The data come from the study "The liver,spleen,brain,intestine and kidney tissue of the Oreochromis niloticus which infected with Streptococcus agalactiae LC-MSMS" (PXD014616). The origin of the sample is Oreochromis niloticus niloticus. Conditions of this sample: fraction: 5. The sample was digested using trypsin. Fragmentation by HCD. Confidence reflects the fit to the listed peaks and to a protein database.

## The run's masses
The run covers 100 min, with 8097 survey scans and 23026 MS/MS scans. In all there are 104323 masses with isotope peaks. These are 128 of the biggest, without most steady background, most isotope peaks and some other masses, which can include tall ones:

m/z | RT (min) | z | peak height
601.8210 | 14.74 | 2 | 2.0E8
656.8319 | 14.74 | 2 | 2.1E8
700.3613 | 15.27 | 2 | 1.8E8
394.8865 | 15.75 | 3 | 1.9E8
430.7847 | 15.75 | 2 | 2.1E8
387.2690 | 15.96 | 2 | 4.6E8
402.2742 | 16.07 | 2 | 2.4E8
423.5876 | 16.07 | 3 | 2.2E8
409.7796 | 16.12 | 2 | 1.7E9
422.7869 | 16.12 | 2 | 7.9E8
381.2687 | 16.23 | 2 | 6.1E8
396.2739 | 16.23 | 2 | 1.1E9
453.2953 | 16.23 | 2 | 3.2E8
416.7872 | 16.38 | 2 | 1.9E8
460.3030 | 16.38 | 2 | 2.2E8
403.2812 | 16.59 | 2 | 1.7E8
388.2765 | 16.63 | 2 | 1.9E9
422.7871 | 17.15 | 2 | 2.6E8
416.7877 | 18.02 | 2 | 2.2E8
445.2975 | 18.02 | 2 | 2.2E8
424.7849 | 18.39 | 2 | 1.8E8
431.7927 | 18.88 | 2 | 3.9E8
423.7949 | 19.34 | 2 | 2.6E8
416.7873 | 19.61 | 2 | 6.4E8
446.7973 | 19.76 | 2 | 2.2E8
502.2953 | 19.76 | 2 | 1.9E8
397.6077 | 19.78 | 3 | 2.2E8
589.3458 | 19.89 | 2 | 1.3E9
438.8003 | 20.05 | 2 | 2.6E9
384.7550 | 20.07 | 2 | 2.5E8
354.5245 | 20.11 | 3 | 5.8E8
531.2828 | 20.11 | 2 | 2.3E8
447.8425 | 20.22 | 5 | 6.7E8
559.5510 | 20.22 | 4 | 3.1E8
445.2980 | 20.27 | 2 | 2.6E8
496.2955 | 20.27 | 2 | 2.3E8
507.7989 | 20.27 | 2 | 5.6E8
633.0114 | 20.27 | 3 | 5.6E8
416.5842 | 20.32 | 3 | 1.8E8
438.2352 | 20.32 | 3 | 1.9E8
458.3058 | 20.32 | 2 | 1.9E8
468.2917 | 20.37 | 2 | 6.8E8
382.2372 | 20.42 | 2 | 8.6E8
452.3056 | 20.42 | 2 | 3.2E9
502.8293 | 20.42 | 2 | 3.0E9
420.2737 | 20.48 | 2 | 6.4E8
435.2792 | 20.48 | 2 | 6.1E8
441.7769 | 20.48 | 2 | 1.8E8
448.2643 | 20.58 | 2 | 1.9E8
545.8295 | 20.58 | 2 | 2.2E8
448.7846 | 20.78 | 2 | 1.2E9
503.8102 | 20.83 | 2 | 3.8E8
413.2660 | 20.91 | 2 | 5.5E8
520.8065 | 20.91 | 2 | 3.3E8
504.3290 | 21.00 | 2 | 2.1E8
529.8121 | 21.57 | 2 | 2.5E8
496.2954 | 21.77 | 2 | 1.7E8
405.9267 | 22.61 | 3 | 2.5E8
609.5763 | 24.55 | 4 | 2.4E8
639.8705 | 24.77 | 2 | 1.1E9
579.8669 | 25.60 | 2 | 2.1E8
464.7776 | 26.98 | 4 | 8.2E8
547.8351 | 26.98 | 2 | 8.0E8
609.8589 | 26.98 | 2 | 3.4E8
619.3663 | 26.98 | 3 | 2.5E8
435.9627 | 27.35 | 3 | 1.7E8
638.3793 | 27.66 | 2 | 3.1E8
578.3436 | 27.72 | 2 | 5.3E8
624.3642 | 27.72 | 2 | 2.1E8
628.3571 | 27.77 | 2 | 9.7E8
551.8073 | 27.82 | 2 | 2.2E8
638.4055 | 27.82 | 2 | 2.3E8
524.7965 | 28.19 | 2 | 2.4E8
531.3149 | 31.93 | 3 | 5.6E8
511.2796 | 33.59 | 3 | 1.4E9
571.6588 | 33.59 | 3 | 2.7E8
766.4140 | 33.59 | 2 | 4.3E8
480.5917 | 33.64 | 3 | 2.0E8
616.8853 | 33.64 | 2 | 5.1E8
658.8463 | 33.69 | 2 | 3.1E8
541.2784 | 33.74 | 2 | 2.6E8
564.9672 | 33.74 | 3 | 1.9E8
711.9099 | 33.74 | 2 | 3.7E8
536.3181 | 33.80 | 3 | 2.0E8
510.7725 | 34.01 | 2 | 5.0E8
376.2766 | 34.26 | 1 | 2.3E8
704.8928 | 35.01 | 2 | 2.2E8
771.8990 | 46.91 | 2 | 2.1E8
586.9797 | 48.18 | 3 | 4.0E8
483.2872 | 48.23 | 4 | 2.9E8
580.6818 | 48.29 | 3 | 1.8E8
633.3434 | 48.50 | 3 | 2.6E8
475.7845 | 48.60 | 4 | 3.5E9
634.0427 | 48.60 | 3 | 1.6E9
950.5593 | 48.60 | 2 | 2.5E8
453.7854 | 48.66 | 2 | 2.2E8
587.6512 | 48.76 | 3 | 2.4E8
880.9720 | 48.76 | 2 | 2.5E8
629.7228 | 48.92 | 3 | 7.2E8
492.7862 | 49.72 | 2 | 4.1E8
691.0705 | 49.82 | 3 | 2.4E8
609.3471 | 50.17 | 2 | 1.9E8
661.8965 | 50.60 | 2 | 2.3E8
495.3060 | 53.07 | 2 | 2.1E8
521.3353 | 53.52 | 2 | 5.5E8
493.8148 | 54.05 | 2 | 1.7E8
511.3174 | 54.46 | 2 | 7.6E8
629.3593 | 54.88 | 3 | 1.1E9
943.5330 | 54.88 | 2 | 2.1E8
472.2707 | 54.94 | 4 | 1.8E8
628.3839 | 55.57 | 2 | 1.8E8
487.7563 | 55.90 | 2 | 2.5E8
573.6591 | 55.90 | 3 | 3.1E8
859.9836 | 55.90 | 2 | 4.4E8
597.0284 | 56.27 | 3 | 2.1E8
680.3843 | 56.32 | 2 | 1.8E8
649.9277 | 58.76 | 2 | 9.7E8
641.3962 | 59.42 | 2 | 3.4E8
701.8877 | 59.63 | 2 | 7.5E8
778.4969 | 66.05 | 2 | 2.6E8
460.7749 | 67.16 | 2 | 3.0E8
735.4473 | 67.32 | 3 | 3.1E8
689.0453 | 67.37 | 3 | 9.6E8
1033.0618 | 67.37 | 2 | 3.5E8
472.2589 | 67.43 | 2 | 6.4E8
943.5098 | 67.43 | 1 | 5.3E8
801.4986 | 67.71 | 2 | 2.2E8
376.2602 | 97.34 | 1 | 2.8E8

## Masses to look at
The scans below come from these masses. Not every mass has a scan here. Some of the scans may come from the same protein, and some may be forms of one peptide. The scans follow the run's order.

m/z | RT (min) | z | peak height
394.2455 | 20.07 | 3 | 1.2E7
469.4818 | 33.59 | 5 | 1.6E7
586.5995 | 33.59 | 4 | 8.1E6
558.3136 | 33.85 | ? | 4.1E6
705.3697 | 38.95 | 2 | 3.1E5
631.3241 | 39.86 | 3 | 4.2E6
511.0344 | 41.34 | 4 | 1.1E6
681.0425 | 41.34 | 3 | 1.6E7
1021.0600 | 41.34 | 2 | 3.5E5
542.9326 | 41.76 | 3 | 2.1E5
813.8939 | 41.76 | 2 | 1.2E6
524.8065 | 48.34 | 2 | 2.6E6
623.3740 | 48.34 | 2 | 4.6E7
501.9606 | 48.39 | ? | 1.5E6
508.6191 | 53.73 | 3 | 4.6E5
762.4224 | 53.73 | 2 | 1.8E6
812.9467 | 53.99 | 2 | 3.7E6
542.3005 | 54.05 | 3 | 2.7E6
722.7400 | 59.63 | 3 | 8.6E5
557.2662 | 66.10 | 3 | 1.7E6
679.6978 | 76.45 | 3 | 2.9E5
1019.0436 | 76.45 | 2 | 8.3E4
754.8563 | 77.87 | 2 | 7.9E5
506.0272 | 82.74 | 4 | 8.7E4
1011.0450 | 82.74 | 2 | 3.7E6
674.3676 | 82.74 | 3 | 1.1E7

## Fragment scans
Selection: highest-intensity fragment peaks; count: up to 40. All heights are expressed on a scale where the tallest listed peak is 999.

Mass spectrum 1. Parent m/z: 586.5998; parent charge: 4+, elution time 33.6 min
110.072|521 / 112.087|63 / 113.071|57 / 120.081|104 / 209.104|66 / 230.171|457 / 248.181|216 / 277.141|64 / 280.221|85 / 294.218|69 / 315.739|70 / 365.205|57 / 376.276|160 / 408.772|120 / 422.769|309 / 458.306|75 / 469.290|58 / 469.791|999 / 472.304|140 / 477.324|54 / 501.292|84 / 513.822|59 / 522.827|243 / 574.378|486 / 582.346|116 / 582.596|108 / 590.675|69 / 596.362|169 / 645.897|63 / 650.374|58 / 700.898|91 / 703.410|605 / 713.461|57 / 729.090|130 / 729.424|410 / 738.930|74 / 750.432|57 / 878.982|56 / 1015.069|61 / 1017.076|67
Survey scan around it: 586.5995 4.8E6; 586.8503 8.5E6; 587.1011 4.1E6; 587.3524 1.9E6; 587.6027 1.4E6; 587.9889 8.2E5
Fragment matches:
* 376.276 = y1
* 477.324 = y2
* 574.378 = y3
* 469.791 = y6++
* 650.374 = y9++
* 700.898 = y10++
* 750.432 = y11++
* 878.982 = y14++
* 294.218 = b1++
* 422.769 = b4++
* 472.304 = b5++
* 522.827 = b6++
* 596.362 = b7++
* 645.897 = b8++
* 703.410 = b9++
* 738.930 = b10++
* 590.675 = b12+++
* 513.822 = b6-H2O++
* 582.346 = p-NH3++++
* 209.104 = int AH
* 365.205 = int AHR
* 110.072 = immonium H
* 112.087 = immonium R-NH3
* 120.081 = immonium F
* 230.171 = cleaved tag
* 582.596 = p-NH3++++ 13C
Match: [TMT6plex]-K[TMT6plex]AGEVTFVDAHRPTK[TMT6plex]
Confidence: confident
From: Serine/arginine-rich splicing factor 5 (srsf5a, A0A669F2B6)

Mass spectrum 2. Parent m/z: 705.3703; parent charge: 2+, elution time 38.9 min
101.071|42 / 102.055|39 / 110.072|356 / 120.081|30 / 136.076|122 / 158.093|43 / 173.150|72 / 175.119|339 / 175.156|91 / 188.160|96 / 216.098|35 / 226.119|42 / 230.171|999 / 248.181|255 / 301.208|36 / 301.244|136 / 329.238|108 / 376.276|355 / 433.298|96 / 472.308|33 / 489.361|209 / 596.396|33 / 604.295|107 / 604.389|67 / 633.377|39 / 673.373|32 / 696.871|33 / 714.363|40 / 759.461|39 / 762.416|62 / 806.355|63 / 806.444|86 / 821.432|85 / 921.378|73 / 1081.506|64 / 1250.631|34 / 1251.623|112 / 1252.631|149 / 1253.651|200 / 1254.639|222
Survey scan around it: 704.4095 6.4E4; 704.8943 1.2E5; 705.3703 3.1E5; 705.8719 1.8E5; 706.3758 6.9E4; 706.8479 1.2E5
Fragment matches:
* 376.276 = y1
* 489.361 = y2
* 604.389 = y3
* 806.444 = y5
* 1081.506 = y7
* 329.238 = b1
* 604.295 = b3
* 806.355 = b5
* 921.378 = b6
* 301.244 = a1
* 230.171 = cleaved tag
Match: [TMT6plex]-VC[Carbamidomethyl]DSDDLK[TMT6plex]
Confidence: likely
From: TFIIS central domain-containing protein (dido1, I3KWU9), if the peptide is right

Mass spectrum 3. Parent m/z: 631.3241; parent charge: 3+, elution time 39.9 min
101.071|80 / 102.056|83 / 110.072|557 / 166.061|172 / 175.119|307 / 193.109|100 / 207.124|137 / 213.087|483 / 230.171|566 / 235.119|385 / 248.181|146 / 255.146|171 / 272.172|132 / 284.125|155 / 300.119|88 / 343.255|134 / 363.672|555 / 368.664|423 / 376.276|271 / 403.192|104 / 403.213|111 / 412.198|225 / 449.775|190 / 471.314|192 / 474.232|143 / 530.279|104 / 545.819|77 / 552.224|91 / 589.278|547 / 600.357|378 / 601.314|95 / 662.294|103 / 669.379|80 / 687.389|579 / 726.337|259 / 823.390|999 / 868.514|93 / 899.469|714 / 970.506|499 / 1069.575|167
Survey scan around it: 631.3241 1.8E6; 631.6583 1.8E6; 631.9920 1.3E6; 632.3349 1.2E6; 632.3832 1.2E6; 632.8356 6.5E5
Fragment matches:
* 175.119 = y1
* 272.172 = y2
* 403.213 = y3
* 589.278 = y5
* 726.337 = y6
* 363.672 = y6++
* 823.390 = y7
* 412.198 = y7++
* 343.255 = b1
* 471.314 = b2
* 600.357 = b3
* 687.389 = b4
* 899.469 = b6
* 970.506 = b7
* 1069.575 = b8
* 255.146 = y2-NH3
* 403.192 = y7-H2O++
* 669.379 = b4-H2O
* 207.124 = int PH-CO
* 213.087 = int PD
* 235.119 = int PH
* 284.125 = int PDA
* 300.119 = int SPD
* 552.224 = int PHGEM
* 101.071 = immonium Q
* 102.056 = immonium E
* 110.072 = immonium H
* 230.171 = cleaved tag
Match: [TMT6plex]-LQESPDAVPHGEMPR
Confidence: confident
From: DNA replication licensing factor MCM5 (MCM5, I3JNC0)

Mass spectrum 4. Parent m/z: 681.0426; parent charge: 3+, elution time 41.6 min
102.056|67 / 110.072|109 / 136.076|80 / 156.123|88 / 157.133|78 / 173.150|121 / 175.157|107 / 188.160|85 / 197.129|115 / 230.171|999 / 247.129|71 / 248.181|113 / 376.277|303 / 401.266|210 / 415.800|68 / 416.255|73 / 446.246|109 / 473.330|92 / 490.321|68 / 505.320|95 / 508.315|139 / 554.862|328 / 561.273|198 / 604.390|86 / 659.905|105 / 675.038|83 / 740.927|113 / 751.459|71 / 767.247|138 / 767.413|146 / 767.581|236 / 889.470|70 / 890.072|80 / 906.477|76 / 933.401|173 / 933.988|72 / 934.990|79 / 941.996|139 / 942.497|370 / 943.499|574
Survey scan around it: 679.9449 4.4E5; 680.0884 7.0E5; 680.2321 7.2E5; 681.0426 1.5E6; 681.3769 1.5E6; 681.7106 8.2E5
Fragment matches:
* 376.277 = y1
* 505.320 = y2
* 604.390 = y3
* 751.459 = y4
* 554.862 = y5++
* 740.927 = y8++
* 446.246 = b2
* 561.273 = b3
* 933.401 = b6
* 675.038 = p-H2O+++
* 102.056 = immonium E
* 230.171 = cleaved tag
Match: [TMT6plex]-TDDEQDK[TMT6plex]FVEK[TMT6plex]
Confidence: confident
From: Diaphanous related formin 2 (DIAPH2, I3J2P4)

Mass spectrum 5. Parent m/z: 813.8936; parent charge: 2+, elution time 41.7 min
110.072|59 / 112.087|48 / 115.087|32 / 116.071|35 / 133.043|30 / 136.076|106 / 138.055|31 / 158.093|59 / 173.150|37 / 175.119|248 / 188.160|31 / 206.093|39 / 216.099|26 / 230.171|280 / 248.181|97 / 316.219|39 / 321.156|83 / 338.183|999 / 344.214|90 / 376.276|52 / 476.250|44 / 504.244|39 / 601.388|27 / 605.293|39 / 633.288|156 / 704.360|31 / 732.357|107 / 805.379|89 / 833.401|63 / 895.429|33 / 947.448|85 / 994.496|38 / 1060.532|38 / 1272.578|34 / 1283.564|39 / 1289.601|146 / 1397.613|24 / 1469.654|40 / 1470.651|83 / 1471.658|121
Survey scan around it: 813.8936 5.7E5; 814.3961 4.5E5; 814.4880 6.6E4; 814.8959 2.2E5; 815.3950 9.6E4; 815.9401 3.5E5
Fragment matches:
* 175.119 = y1
* 338.183 = y2
* 895.429 = y7
* 994.496 = y8
* 1283.564 = y10
* 344.214 = b1
* 504.244 = b2
* 633.288 = b3
* 732.357 = b4
* 833.401 = b5
* 947.448 = b6
* 1060.532 = b7
* 1289.601 = b9
* 158.093 = y1-NH3
* 321.156 = y2-NH3
* 1272.578 = b9-NH3
* 316.219 = a1
* 476.250 = a2
* 605.293 = a3
* 704.360 = a4
* 805.379 = p-NH3++
* 216.099 = int TN
* 112.087 = immonium R-NH3
* 133.043 = immonium C(cam)
* 136.076 = immonium Y
* 230.171 = cleaved tag
Match: [TMT6plex]-NC[Carbamidomethyl]EVTNLNDYR
Confidence: confident
From: Acidic leucine-rich nuclear phosphoprotein 32 family member (ANP32B, I3KLN4)

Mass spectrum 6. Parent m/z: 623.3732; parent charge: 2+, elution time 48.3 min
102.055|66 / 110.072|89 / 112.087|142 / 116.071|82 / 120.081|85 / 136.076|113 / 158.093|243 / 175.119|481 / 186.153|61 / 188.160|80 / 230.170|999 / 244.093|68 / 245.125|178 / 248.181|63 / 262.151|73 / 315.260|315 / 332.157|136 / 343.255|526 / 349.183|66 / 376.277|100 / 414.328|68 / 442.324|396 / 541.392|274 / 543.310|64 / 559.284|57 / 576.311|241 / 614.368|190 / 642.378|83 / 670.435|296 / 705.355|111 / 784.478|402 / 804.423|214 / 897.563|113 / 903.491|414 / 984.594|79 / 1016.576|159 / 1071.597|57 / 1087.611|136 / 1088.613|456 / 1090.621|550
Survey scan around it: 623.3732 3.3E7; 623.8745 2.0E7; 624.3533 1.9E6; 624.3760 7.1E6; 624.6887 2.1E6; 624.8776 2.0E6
Fragment matches:
* 175.119 = y1
* 262.151 = y2
* 349.183 = y3
* 576.311 = y5
* 705.355 = y6
* 804.423 = y7
* 903.491 = y8
* 343.255 = b1
* 442.324 = b2
* 541.392 = b3
* 670.435 = b4
* 784.478 = b5
* 897.563 = b6
* 984.594 = b7
* 158.093 = y1-NH3
* 245.125 = y2-NH3
* 332.157 = y3-NH3
* 559.284 = y5-NH3
* 315.260 = a1
* 414.328 = a2
* 614.368 = p-H2O++
* 244.093 = int EN
* 102.055 = immonium E
* 112.087 = immonium R-NH3
* 230.170 = cleaved tag
Match: [TMT6plex]-LVVENLSSR
Confidence: confident
From: Serine/arginine-rich splicing factor 5 (srsf5a, A0A669F2B6)

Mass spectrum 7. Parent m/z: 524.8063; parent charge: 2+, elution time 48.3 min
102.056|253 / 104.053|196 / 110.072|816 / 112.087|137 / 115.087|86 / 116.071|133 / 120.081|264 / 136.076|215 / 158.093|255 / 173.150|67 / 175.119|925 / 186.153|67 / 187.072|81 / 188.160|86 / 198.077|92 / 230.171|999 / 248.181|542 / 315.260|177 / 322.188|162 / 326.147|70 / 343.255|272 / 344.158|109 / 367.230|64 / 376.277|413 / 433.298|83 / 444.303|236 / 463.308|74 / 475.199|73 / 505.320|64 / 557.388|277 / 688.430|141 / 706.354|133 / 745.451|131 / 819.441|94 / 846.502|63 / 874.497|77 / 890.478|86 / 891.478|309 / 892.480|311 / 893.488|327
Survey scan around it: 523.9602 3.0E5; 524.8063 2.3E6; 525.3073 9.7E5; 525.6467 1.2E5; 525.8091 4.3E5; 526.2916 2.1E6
Fragment matches:
* 175.119 = y1
* 706.354 = y6
* 343.255 = b1
* 444.303 = b2
* 557.388 = b3
* 688.430 = b4
* 745.451 = b5
* 874.497 = b6
* 158.093 = y1-NH3
* 344.158 = y3-NH3
* 475.199 = y4-NH3
* 315.260 = a1
* 846.502 = a6
* 102.056 = immonium E
* 104.053 = immonium M
* 112.087 = immonium R-NH3
* 230.171 = cleaved tag
Match: [TMT6plex]-LTIMGER
Confidence: confident
From: Glutathione S-transferase (LOC100707162, A0A669EXM3)

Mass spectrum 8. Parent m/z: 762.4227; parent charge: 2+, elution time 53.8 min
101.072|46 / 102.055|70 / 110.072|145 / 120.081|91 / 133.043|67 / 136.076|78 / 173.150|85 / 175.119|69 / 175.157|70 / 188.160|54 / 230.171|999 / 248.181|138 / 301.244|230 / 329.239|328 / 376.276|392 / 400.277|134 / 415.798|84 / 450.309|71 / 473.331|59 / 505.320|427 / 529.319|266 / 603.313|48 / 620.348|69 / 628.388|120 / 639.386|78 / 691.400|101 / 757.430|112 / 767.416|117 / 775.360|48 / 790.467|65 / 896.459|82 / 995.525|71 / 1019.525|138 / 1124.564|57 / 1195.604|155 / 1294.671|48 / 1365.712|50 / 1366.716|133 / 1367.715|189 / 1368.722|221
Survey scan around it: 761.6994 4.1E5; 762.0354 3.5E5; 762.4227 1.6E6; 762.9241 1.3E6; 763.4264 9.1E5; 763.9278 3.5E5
Fragment matches:
* 376.276 = y1
* 505.320 = y2
* 620.348 = y3
* 767.416 = y4
* 896.459 = y5
* 995.525 = y6
* 1124.564 = y7
* 1195.604 = y8
* 329.239 = b1
* 400.277 = b2
* 529.319 = b3
* 628.388 = b4
* 757.430 = b5
* 1019.525 = b7
* 301.244 = a1
* 102.055 = immonium E
* 120.081 = immonium F
* 230.171 = cleaved tag
Match: [TMT6plex]-VAEVEFDEK[TMT6plex]
Confidence: confident
From: Glutathione S-transferase (LOC100707162, A0A669EXM3)

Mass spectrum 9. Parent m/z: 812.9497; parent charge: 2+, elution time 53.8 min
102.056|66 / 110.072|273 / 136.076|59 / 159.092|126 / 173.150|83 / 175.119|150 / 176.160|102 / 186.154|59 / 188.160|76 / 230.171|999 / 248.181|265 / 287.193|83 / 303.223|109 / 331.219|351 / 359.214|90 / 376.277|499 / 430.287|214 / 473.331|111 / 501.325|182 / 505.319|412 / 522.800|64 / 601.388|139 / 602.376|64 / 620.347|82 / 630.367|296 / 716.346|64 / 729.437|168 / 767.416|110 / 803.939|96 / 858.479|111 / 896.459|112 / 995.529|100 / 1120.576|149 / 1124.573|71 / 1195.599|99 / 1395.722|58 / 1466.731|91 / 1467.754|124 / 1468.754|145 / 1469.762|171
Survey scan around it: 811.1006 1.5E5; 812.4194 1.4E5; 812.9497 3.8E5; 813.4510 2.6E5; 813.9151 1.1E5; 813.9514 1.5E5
Compared with scan 8, the neutral mass is about 101.05 Da heavier. Shared peaks include scan 8's y1, y2, y3, y4, y5, y6, y7 and y8. Shifted by that mass: that scan's b1 to 430.287 (b2 here), b2 to 501.325 (b3 here), b3 to 630.367 (b4 here), b4 to 729.437 (b5 here), b5 to 858.479 (b6 here).
Fragment matches:
* 376.277 = y1
* 505.319 = y2
* 620.347 = y3
* 767.416 = y4
* 896.459 = y5
* 995.529 = y6
* 1124.573 = y7
* 1195.599 = y8
* 331.219 = b1
* 430.287 = b2
* 501.325 = b3
* 630.367 = b4
* 729.437 = b5
* 858.479 = b6
* 1120.576 = b8
* 303.223 = a1
* 473.331 = a3
* 602.376 = a4
* 803.939 = p-H2O++
* 102.056 = immonium E
* 230.171 = cleaved tag
Match: [TMT6plex]-TVAEVEFDEK[TMT6plex]
Confidence: confident
From: Glutathione S-transferase (LOC100707162, A0A669EXM3)

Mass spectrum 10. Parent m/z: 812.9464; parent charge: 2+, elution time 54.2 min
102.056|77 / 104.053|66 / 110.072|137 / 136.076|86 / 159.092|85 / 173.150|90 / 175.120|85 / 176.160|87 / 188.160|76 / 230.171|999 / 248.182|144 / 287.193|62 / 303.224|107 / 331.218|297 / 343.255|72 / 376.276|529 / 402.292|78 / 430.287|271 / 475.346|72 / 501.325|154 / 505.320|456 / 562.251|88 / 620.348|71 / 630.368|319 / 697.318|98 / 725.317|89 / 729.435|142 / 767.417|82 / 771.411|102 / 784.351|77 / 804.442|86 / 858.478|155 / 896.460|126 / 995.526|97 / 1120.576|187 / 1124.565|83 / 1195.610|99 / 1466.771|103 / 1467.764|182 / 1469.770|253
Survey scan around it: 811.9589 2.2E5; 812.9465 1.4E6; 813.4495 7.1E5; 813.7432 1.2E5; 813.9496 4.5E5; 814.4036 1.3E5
Same precursor as scan 9 and at about the same time. The peaks in common include scan 9's y1, y2, y3, y4, y5, y6, y7 and y8.
Fragment matches:
* 376.276 = y1
* 505.320 = y2
* 620.348 = y3
* 767.417 = y4
* 896.460 = y5
* 995.526 = y6
* 1124.565 = y7
* 1195.610 = y8
* 331.218 = b1
* 430.287 = b2
* 501.325 = b3
* 630.368 = b4
* 729.435 = b5
* 858.478 = b6
* 1120.576 = b8
* 303.224 = a1
* 402.292 = a2
* 804.442 = p-NH3++
* 102.056 = immonium E
* 230.171 = cleaved tag
Match: [TMT6plex]-TVAEVEFDEK[TMT6plex]
Confidence: confident
From: Glutathione S-transferase (LOC100707162, A0A669EXM3)

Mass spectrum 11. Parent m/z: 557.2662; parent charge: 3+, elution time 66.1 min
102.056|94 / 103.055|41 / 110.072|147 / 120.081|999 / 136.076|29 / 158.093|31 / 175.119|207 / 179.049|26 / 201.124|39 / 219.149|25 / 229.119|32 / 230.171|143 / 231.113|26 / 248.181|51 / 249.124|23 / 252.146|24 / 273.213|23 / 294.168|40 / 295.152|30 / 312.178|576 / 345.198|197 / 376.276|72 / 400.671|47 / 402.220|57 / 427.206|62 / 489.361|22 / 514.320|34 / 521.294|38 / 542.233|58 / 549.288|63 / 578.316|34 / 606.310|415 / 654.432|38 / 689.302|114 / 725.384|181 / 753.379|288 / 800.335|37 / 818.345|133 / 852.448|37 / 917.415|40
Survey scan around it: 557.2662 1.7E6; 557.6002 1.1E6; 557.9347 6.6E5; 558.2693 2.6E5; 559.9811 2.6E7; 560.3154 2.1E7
Fragment matches:
* 175.119 = y1
* 312.178 = y2
* 427.206 = y3
* 542.233 = y4
* 689.302 = y5
* 818.345 = y6
* 917.415 = y7
* 345.198 = b1
* 402.220 = b2
* 549.288 = b3
* 606.310 = b4
* 753.379 = b5
* 852.448 = b6
* 158.093 = y1-NH3
* 294.168 = y2-H2O
* 295.152 = y2-NH3
* 800.335 = y6-H2O
* 400.671 = y6-H2O++
* 521.294 = a3
* 578.316 = a4
* 725.384 = a5
* 201.124 = int VE-CO
* 229.119 = int VE
* 102.056 = immonium E
* 110.072 = immonium H
* 120.081 = immonium F
* 230.171 = cleaved tag
Match: [TMT6plex]-N[Deamidated]GFGFVEFDDHR
Confidence: confident
From: Serine/arginine-rich splicing factor 5 (srsf5a, A0A669F2B6)

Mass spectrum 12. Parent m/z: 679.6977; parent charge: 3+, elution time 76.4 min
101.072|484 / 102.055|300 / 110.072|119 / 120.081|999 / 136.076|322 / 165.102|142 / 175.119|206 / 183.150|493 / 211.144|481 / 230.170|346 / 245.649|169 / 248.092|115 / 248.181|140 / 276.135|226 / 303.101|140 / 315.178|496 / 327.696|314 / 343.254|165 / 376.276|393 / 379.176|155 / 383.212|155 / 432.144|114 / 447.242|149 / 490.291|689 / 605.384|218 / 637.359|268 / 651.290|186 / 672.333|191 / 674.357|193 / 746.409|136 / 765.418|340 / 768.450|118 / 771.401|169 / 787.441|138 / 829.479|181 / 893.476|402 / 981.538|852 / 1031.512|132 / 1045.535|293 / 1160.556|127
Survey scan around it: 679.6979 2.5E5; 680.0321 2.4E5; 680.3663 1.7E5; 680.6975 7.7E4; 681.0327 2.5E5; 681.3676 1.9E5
Fragment matches:
* 175.119 = y1
* 379.176 = y3
* 1045.535 = y9
* 343.254 = b1
* 490.291 = b2
* 637.359 = b3
* 765.418 = b4
* 893.476 = b5
* 315.178 = y3-CH4SO
* 672.333 = y6-CH4SO
* 771.401 = y7-CH4SO
* 981.538 = y9-CH4SO
* 829.479 = b5-CH4SO
* 101.072 = immonium Q
* 102.055 = immonium E
* 120.081 = immonium F
* 230.170 = cleaved tag
Match: [TMT6plex]-LM[Oxidation]FQQVPLVEIDGM[Oxidation]R
Confidence: confident
From: Glutathione S-transferase (LOC100707162, A0A669EXM3)

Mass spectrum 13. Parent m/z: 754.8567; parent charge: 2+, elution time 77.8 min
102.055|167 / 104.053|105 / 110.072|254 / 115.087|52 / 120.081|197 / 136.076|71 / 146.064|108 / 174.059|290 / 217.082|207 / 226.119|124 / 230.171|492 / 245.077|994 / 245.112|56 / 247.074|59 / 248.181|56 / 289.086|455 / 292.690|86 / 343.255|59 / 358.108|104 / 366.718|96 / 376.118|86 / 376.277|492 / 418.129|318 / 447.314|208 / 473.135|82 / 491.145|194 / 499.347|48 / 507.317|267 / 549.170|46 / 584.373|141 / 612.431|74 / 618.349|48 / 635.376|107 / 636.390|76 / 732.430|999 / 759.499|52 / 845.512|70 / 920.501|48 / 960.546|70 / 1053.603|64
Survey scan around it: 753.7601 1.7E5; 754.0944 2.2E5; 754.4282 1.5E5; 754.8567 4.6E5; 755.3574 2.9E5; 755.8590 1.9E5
Fragment matches:
* 376.277 = y1
* 507.317 = y2
* 635.376 = y3
* 732.430 = y4
* 845.512 = y5
* 960.546 = y6
* 174.059 = b1
* 289.086 = b2
* 418.129 = b3
* 549.170 = b4
* 618.349 = y3-NH3
* 146.064 = a1
* 217.082 = int DE-CO
* 226.119 = int PQ
* 245.077 = int DE
* 247.074 = int MD
* 358.108 = int DEM-H2O
* 376.118 = int DEM
* 491.145 = int DEMD
* 102.055 = immonium E
* 104.053 = immonium M
* 230.171 = cleaved tag
Match: [Acetyl]-MDEMDLPQMK[TMT6plex]
Confidence: confident
From: Guanine nucleotide-binding protein subunit gamma (GNG13, I3J5L4)

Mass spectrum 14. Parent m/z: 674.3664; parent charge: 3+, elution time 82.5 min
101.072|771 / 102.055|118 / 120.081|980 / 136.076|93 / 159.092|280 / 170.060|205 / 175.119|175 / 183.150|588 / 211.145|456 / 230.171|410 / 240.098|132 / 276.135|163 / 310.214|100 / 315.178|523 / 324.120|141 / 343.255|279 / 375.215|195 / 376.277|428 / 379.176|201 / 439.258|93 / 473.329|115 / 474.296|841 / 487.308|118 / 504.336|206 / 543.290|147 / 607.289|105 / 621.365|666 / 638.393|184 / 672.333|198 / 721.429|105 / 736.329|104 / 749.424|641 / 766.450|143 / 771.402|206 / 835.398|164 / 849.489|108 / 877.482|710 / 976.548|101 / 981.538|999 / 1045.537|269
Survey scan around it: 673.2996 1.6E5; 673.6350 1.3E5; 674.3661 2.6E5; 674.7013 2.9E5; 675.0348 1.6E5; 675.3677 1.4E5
Compared with scan 12, the neutral mass is about 15.99 Da lighter. Shared peaks include that scan's b1, y1, y3 and y9. Moved by the same mass: that scan's b2 to 474.296, b3 to 621.365, b4 to 749.424, b5 to 877.482.
Fragment matches:
* 175.119 = y1
* 379.176 = y3
* 607.289 = y5
* 736.329 = y6
* 835.398 = y7
* 1045.537 = y9
* 343.255 = b1
* 474.296 = b2
* 621.365 = b3
* 749.424 = b4
* 877.482 = b5
* 976.548 = b6
* 315.178 = y3-CH4SO
* 543.290 = y5-CH4SO
* 672.333 = y6-CH4SO
* 771.402 = y7-CH4SO
* 981.538 = y9-CH4SO
* 721.429 = a4
* 849.489 = a5
* 183.150 = int PL-CO
* 211.145 = int PL
* 276.135 = int FQ
* 310.214 = int VPL
* 439.258 = int PLVE
* 101.072 = immonium Q
* 102.055 = immonium E
* 120.081 = immonium F
* 230.171 = cleaved tag
Match: [TMT6plex]-LMFQQVPLVEIDGM[Oxidation]R
Confidence: confident
From: Glutathione S-transferase (LOC100707162, A0A669EXM3)

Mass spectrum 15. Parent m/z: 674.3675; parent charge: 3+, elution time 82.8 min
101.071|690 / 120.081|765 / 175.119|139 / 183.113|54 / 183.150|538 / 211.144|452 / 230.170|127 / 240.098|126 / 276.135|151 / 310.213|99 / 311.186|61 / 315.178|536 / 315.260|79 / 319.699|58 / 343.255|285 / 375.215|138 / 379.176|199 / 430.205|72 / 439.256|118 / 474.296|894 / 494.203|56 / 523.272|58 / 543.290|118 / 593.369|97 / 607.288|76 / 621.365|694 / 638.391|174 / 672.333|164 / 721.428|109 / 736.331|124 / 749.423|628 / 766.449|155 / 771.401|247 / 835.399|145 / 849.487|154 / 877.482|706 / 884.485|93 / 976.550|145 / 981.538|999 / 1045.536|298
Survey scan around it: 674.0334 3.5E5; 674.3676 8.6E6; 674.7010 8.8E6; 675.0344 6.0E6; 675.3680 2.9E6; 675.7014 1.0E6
The same precursor as scan 14 and at about the same time. Recurring here: scan 14's b5, b6, y1, y3, y5, y6, y7 and y9.
Fragment matches:
* 175.119 = y1
* 379.176 = y3
* 494.203 = y4
* 607.288 = y5
* 736.331 = y6
* 835.399 = y7
* 1045.536 = y9
* 523.272 = y9++
* 343.255 = b1
* 474.296 = b2
* 621.365 = b3
* 749.423 = b4
* 877.482 = b5
* 976.550 = b6
* 315.178 = y3-CH4SO
* 430.205 = y4-CH4SO
* 543.290 = y5-CH4SO
* 672.333 = y6-CH4SO
* 771.401 = y7-CH4SO
* 884.485 = y8-CH4SO
* 981.538 = y9-CH4SO
* 315.260 = a1
* 593.369 = a3
* 721.428 = a4
* 849.487 = a5
* 183.150 = int PL-CO
* 211.144 = int PL
* 276.135 = int FQ
* 310.213 = int VPL
* 439.256 = int PLVE
* 101.071 = immonium Q
* 120.081 = immonium F
* 230.170 = cleaved tag
Match: [TMT6plex]-LMFQQVPLVEIDGM[Oxidation]R
Confidence: confident
From: Glutathione S-transferase (LOC100707162, A0A669EXM3)

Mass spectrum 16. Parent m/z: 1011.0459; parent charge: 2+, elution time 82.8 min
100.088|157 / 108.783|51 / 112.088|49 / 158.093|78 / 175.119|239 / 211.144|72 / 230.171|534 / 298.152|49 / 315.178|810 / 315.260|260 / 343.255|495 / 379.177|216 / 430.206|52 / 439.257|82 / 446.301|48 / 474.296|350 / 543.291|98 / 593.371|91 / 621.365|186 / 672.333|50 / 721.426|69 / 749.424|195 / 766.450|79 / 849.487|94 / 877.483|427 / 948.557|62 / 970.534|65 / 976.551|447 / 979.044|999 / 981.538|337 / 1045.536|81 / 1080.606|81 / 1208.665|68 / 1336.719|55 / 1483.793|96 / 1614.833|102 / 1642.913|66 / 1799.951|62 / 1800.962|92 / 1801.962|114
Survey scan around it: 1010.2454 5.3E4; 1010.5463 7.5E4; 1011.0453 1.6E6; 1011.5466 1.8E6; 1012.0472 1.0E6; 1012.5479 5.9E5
Same neutral mass as scan 14, at another charge and at about the same time. Shared peaks include that scan's b2, b3, b4, b5, b6, y1, y3 and y9.
Fragment matches:
* 175.119 = y1
* 379.177 = y3
* 1045.536 = y9
* 343.255 = b1
* 474.296 = b2
* 621.365 = b3
* 749.424 = b4
* 877.483 = b5
* 976.551 = b6
* 1642.913 = b12
* 158.093 = y1-NH3
* 315.178 = y3-CH4SO
* 430.206 = y4-CH4SO
* 543.291 = y5-CH4SO
* 672.333 = y6-CH4SO
* 981.538 = y9-CH4SO
* 1080.606 = y10-CH4SO
* 1208.665 = y11-CH4SO
* 1336.719 = y12-CH4SO
* 1483.793 = y13-CH4SO
* 1614.833 = y14-CH4SO
* 315.260 = a1
* 446.301 = a2
* 593.371 = a3
* 721.426 = a4
* 849.487 = a5
* 948.557 = a6
* 979.044 = p-CH4SO++
* 211.144 = int PL
* 439.257 = int PLVE
* 112.088 = immonium R-NH3
* 230.171 = cleaved tag
Match: [TMT6plex]-LMFQQVPLVEIDGM[Oxidation]R
Confidence: confident
From: Glutathione S-transferase (LOC100707162, A0A669EXM3)

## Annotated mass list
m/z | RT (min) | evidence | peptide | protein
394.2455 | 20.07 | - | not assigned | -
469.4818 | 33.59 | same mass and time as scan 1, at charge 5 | [TMT6plex]-K[TMT6plex]AGEVTFVDAHRPTK[TMT6plex] | srsf5a
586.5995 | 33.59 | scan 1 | [TMT6plex]-K[TMT6plex]AGEVTFVDAHRPTK[TMT6plex] | srsf5a
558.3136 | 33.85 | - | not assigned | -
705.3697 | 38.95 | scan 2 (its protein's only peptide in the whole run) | [TMT6plex]-VC[Carbamidomethyl]DSDDLK[TMT6plex] (uncertain) | dido1, if the peptide is right (rests on one peptide)
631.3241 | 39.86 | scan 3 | [TMT6plex]-LQESPDAVPHGEMPR | MCM5
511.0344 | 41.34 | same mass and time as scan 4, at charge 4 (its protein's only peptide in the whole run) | [TMT6plex]-TDDEQDK[TMT6plex]FVEK[TMT6plex] | DIAPH2 (rests on one peptide)
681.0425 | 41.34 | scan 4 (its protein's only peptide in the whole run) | [TMT6plex]-TDDEQDK[TMT6plex]FVEK[TMT6plex] | DIAPH2 (rests on one peptide)
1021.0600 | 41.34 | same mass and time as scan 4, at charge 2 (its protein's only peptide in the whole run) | [TMT6plex]-TDDEQDK[TMT6plex]FVEK[TMT6plex] | DIAPH2 (rests on one peptide)
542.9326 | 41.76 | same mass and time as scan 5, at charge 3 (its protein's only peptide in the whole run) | [TMT6plex]-NC[Carbamidomethyl]EVTNLNDYR | ANP32B (rests on one peptide)
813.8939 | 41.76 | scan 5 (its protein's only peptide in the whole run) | [TMT6plex]-NC[Carbamidomethyl]EVTNLNDYR | ANP32B (rests on one peptide)
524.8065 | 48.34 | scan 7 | [TMT6plex]-LTIMGER | Glutathione S-transferase (A0A669EXM3)
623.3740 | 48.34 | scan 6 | [TMT6plex]-LVVENLSSR | srsf5a
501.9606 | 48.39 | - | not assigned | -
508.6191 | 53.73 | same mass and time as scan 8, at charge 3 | [TMT6plex]-VAEVEFDEK[TMT6plex] | Glutathione S-transferase (A0A669EXM3)
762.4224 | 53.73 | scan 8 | [TMT6plex]-VAEVEFDEK[TMT6plex] | Glutathione S-transferase (A0A669EXM3)
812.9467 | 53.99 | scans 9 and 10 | [TMT6plex]-TVAEVEFDEK[TMT6plex] | Glutathione S-transferase (A0A669EXM3)
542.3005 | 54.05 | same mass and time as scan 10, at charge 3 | [TMT6plex]-TVAEVEFDEK[TMT6plex] | Glutathione S-transferase (A0A669EXM3)
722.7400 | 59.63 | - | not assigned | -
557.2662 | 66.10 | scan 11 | [TMT6plex]-N[Deamidated]GFGFVEFDDHR | srsf5a
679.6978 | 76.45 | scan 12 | [TMT6plex]-LM[Oxidation]FQQVPLVEIDGM[Oxidation]R | Glutathione S-transferase (A0A669EXM3)
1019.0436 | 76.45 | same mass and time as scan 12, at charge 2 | [TMT6plex]-LM[Oxidation]FQQVPLVEIDGM[Oxidation]R | Glutathione S-transferase (A0A669EXM3)
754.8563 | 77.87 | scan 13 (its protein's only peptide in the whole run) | [Acetyl]-MDEMDLPQMK[TMT6plex] | GNG13 (rests on one peptide)
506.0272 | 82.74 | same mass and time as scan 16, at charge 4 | [TMT6plex]-LMFQQVPLVEIDGM[Oxidation]R | Glutathione S-transferase (A0A669EXM3)
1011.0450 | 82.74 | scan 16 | [TMT6plex]-LMFQQVPLVEIDGM[Oxidation]R | Glutathione S-transferase (A0A669EXM3)
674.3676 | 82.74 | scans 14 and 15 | [TMT6plex]-LMFQQVPLVEIDGM[Oxidation]R | Glutathione S-transferase (A0A669EXM3)

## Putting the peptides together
- Scans 1, 6 and 11: 3 peptides of Serine/arginine-rich splicing factor 5 (srsf5a, A0A669F2B6). These scans cover residues 37-48, 121-129 and 141-155 of its 295 residues.
- Scans 7, 8, 9, 10, 12, 14, 15 and 16: 4 peptides of Glutathione S-transferase (LOC100707162, A0A669EXM3). These scans cover residues 84-90, 110-119 and 136-150 of its 336 residues.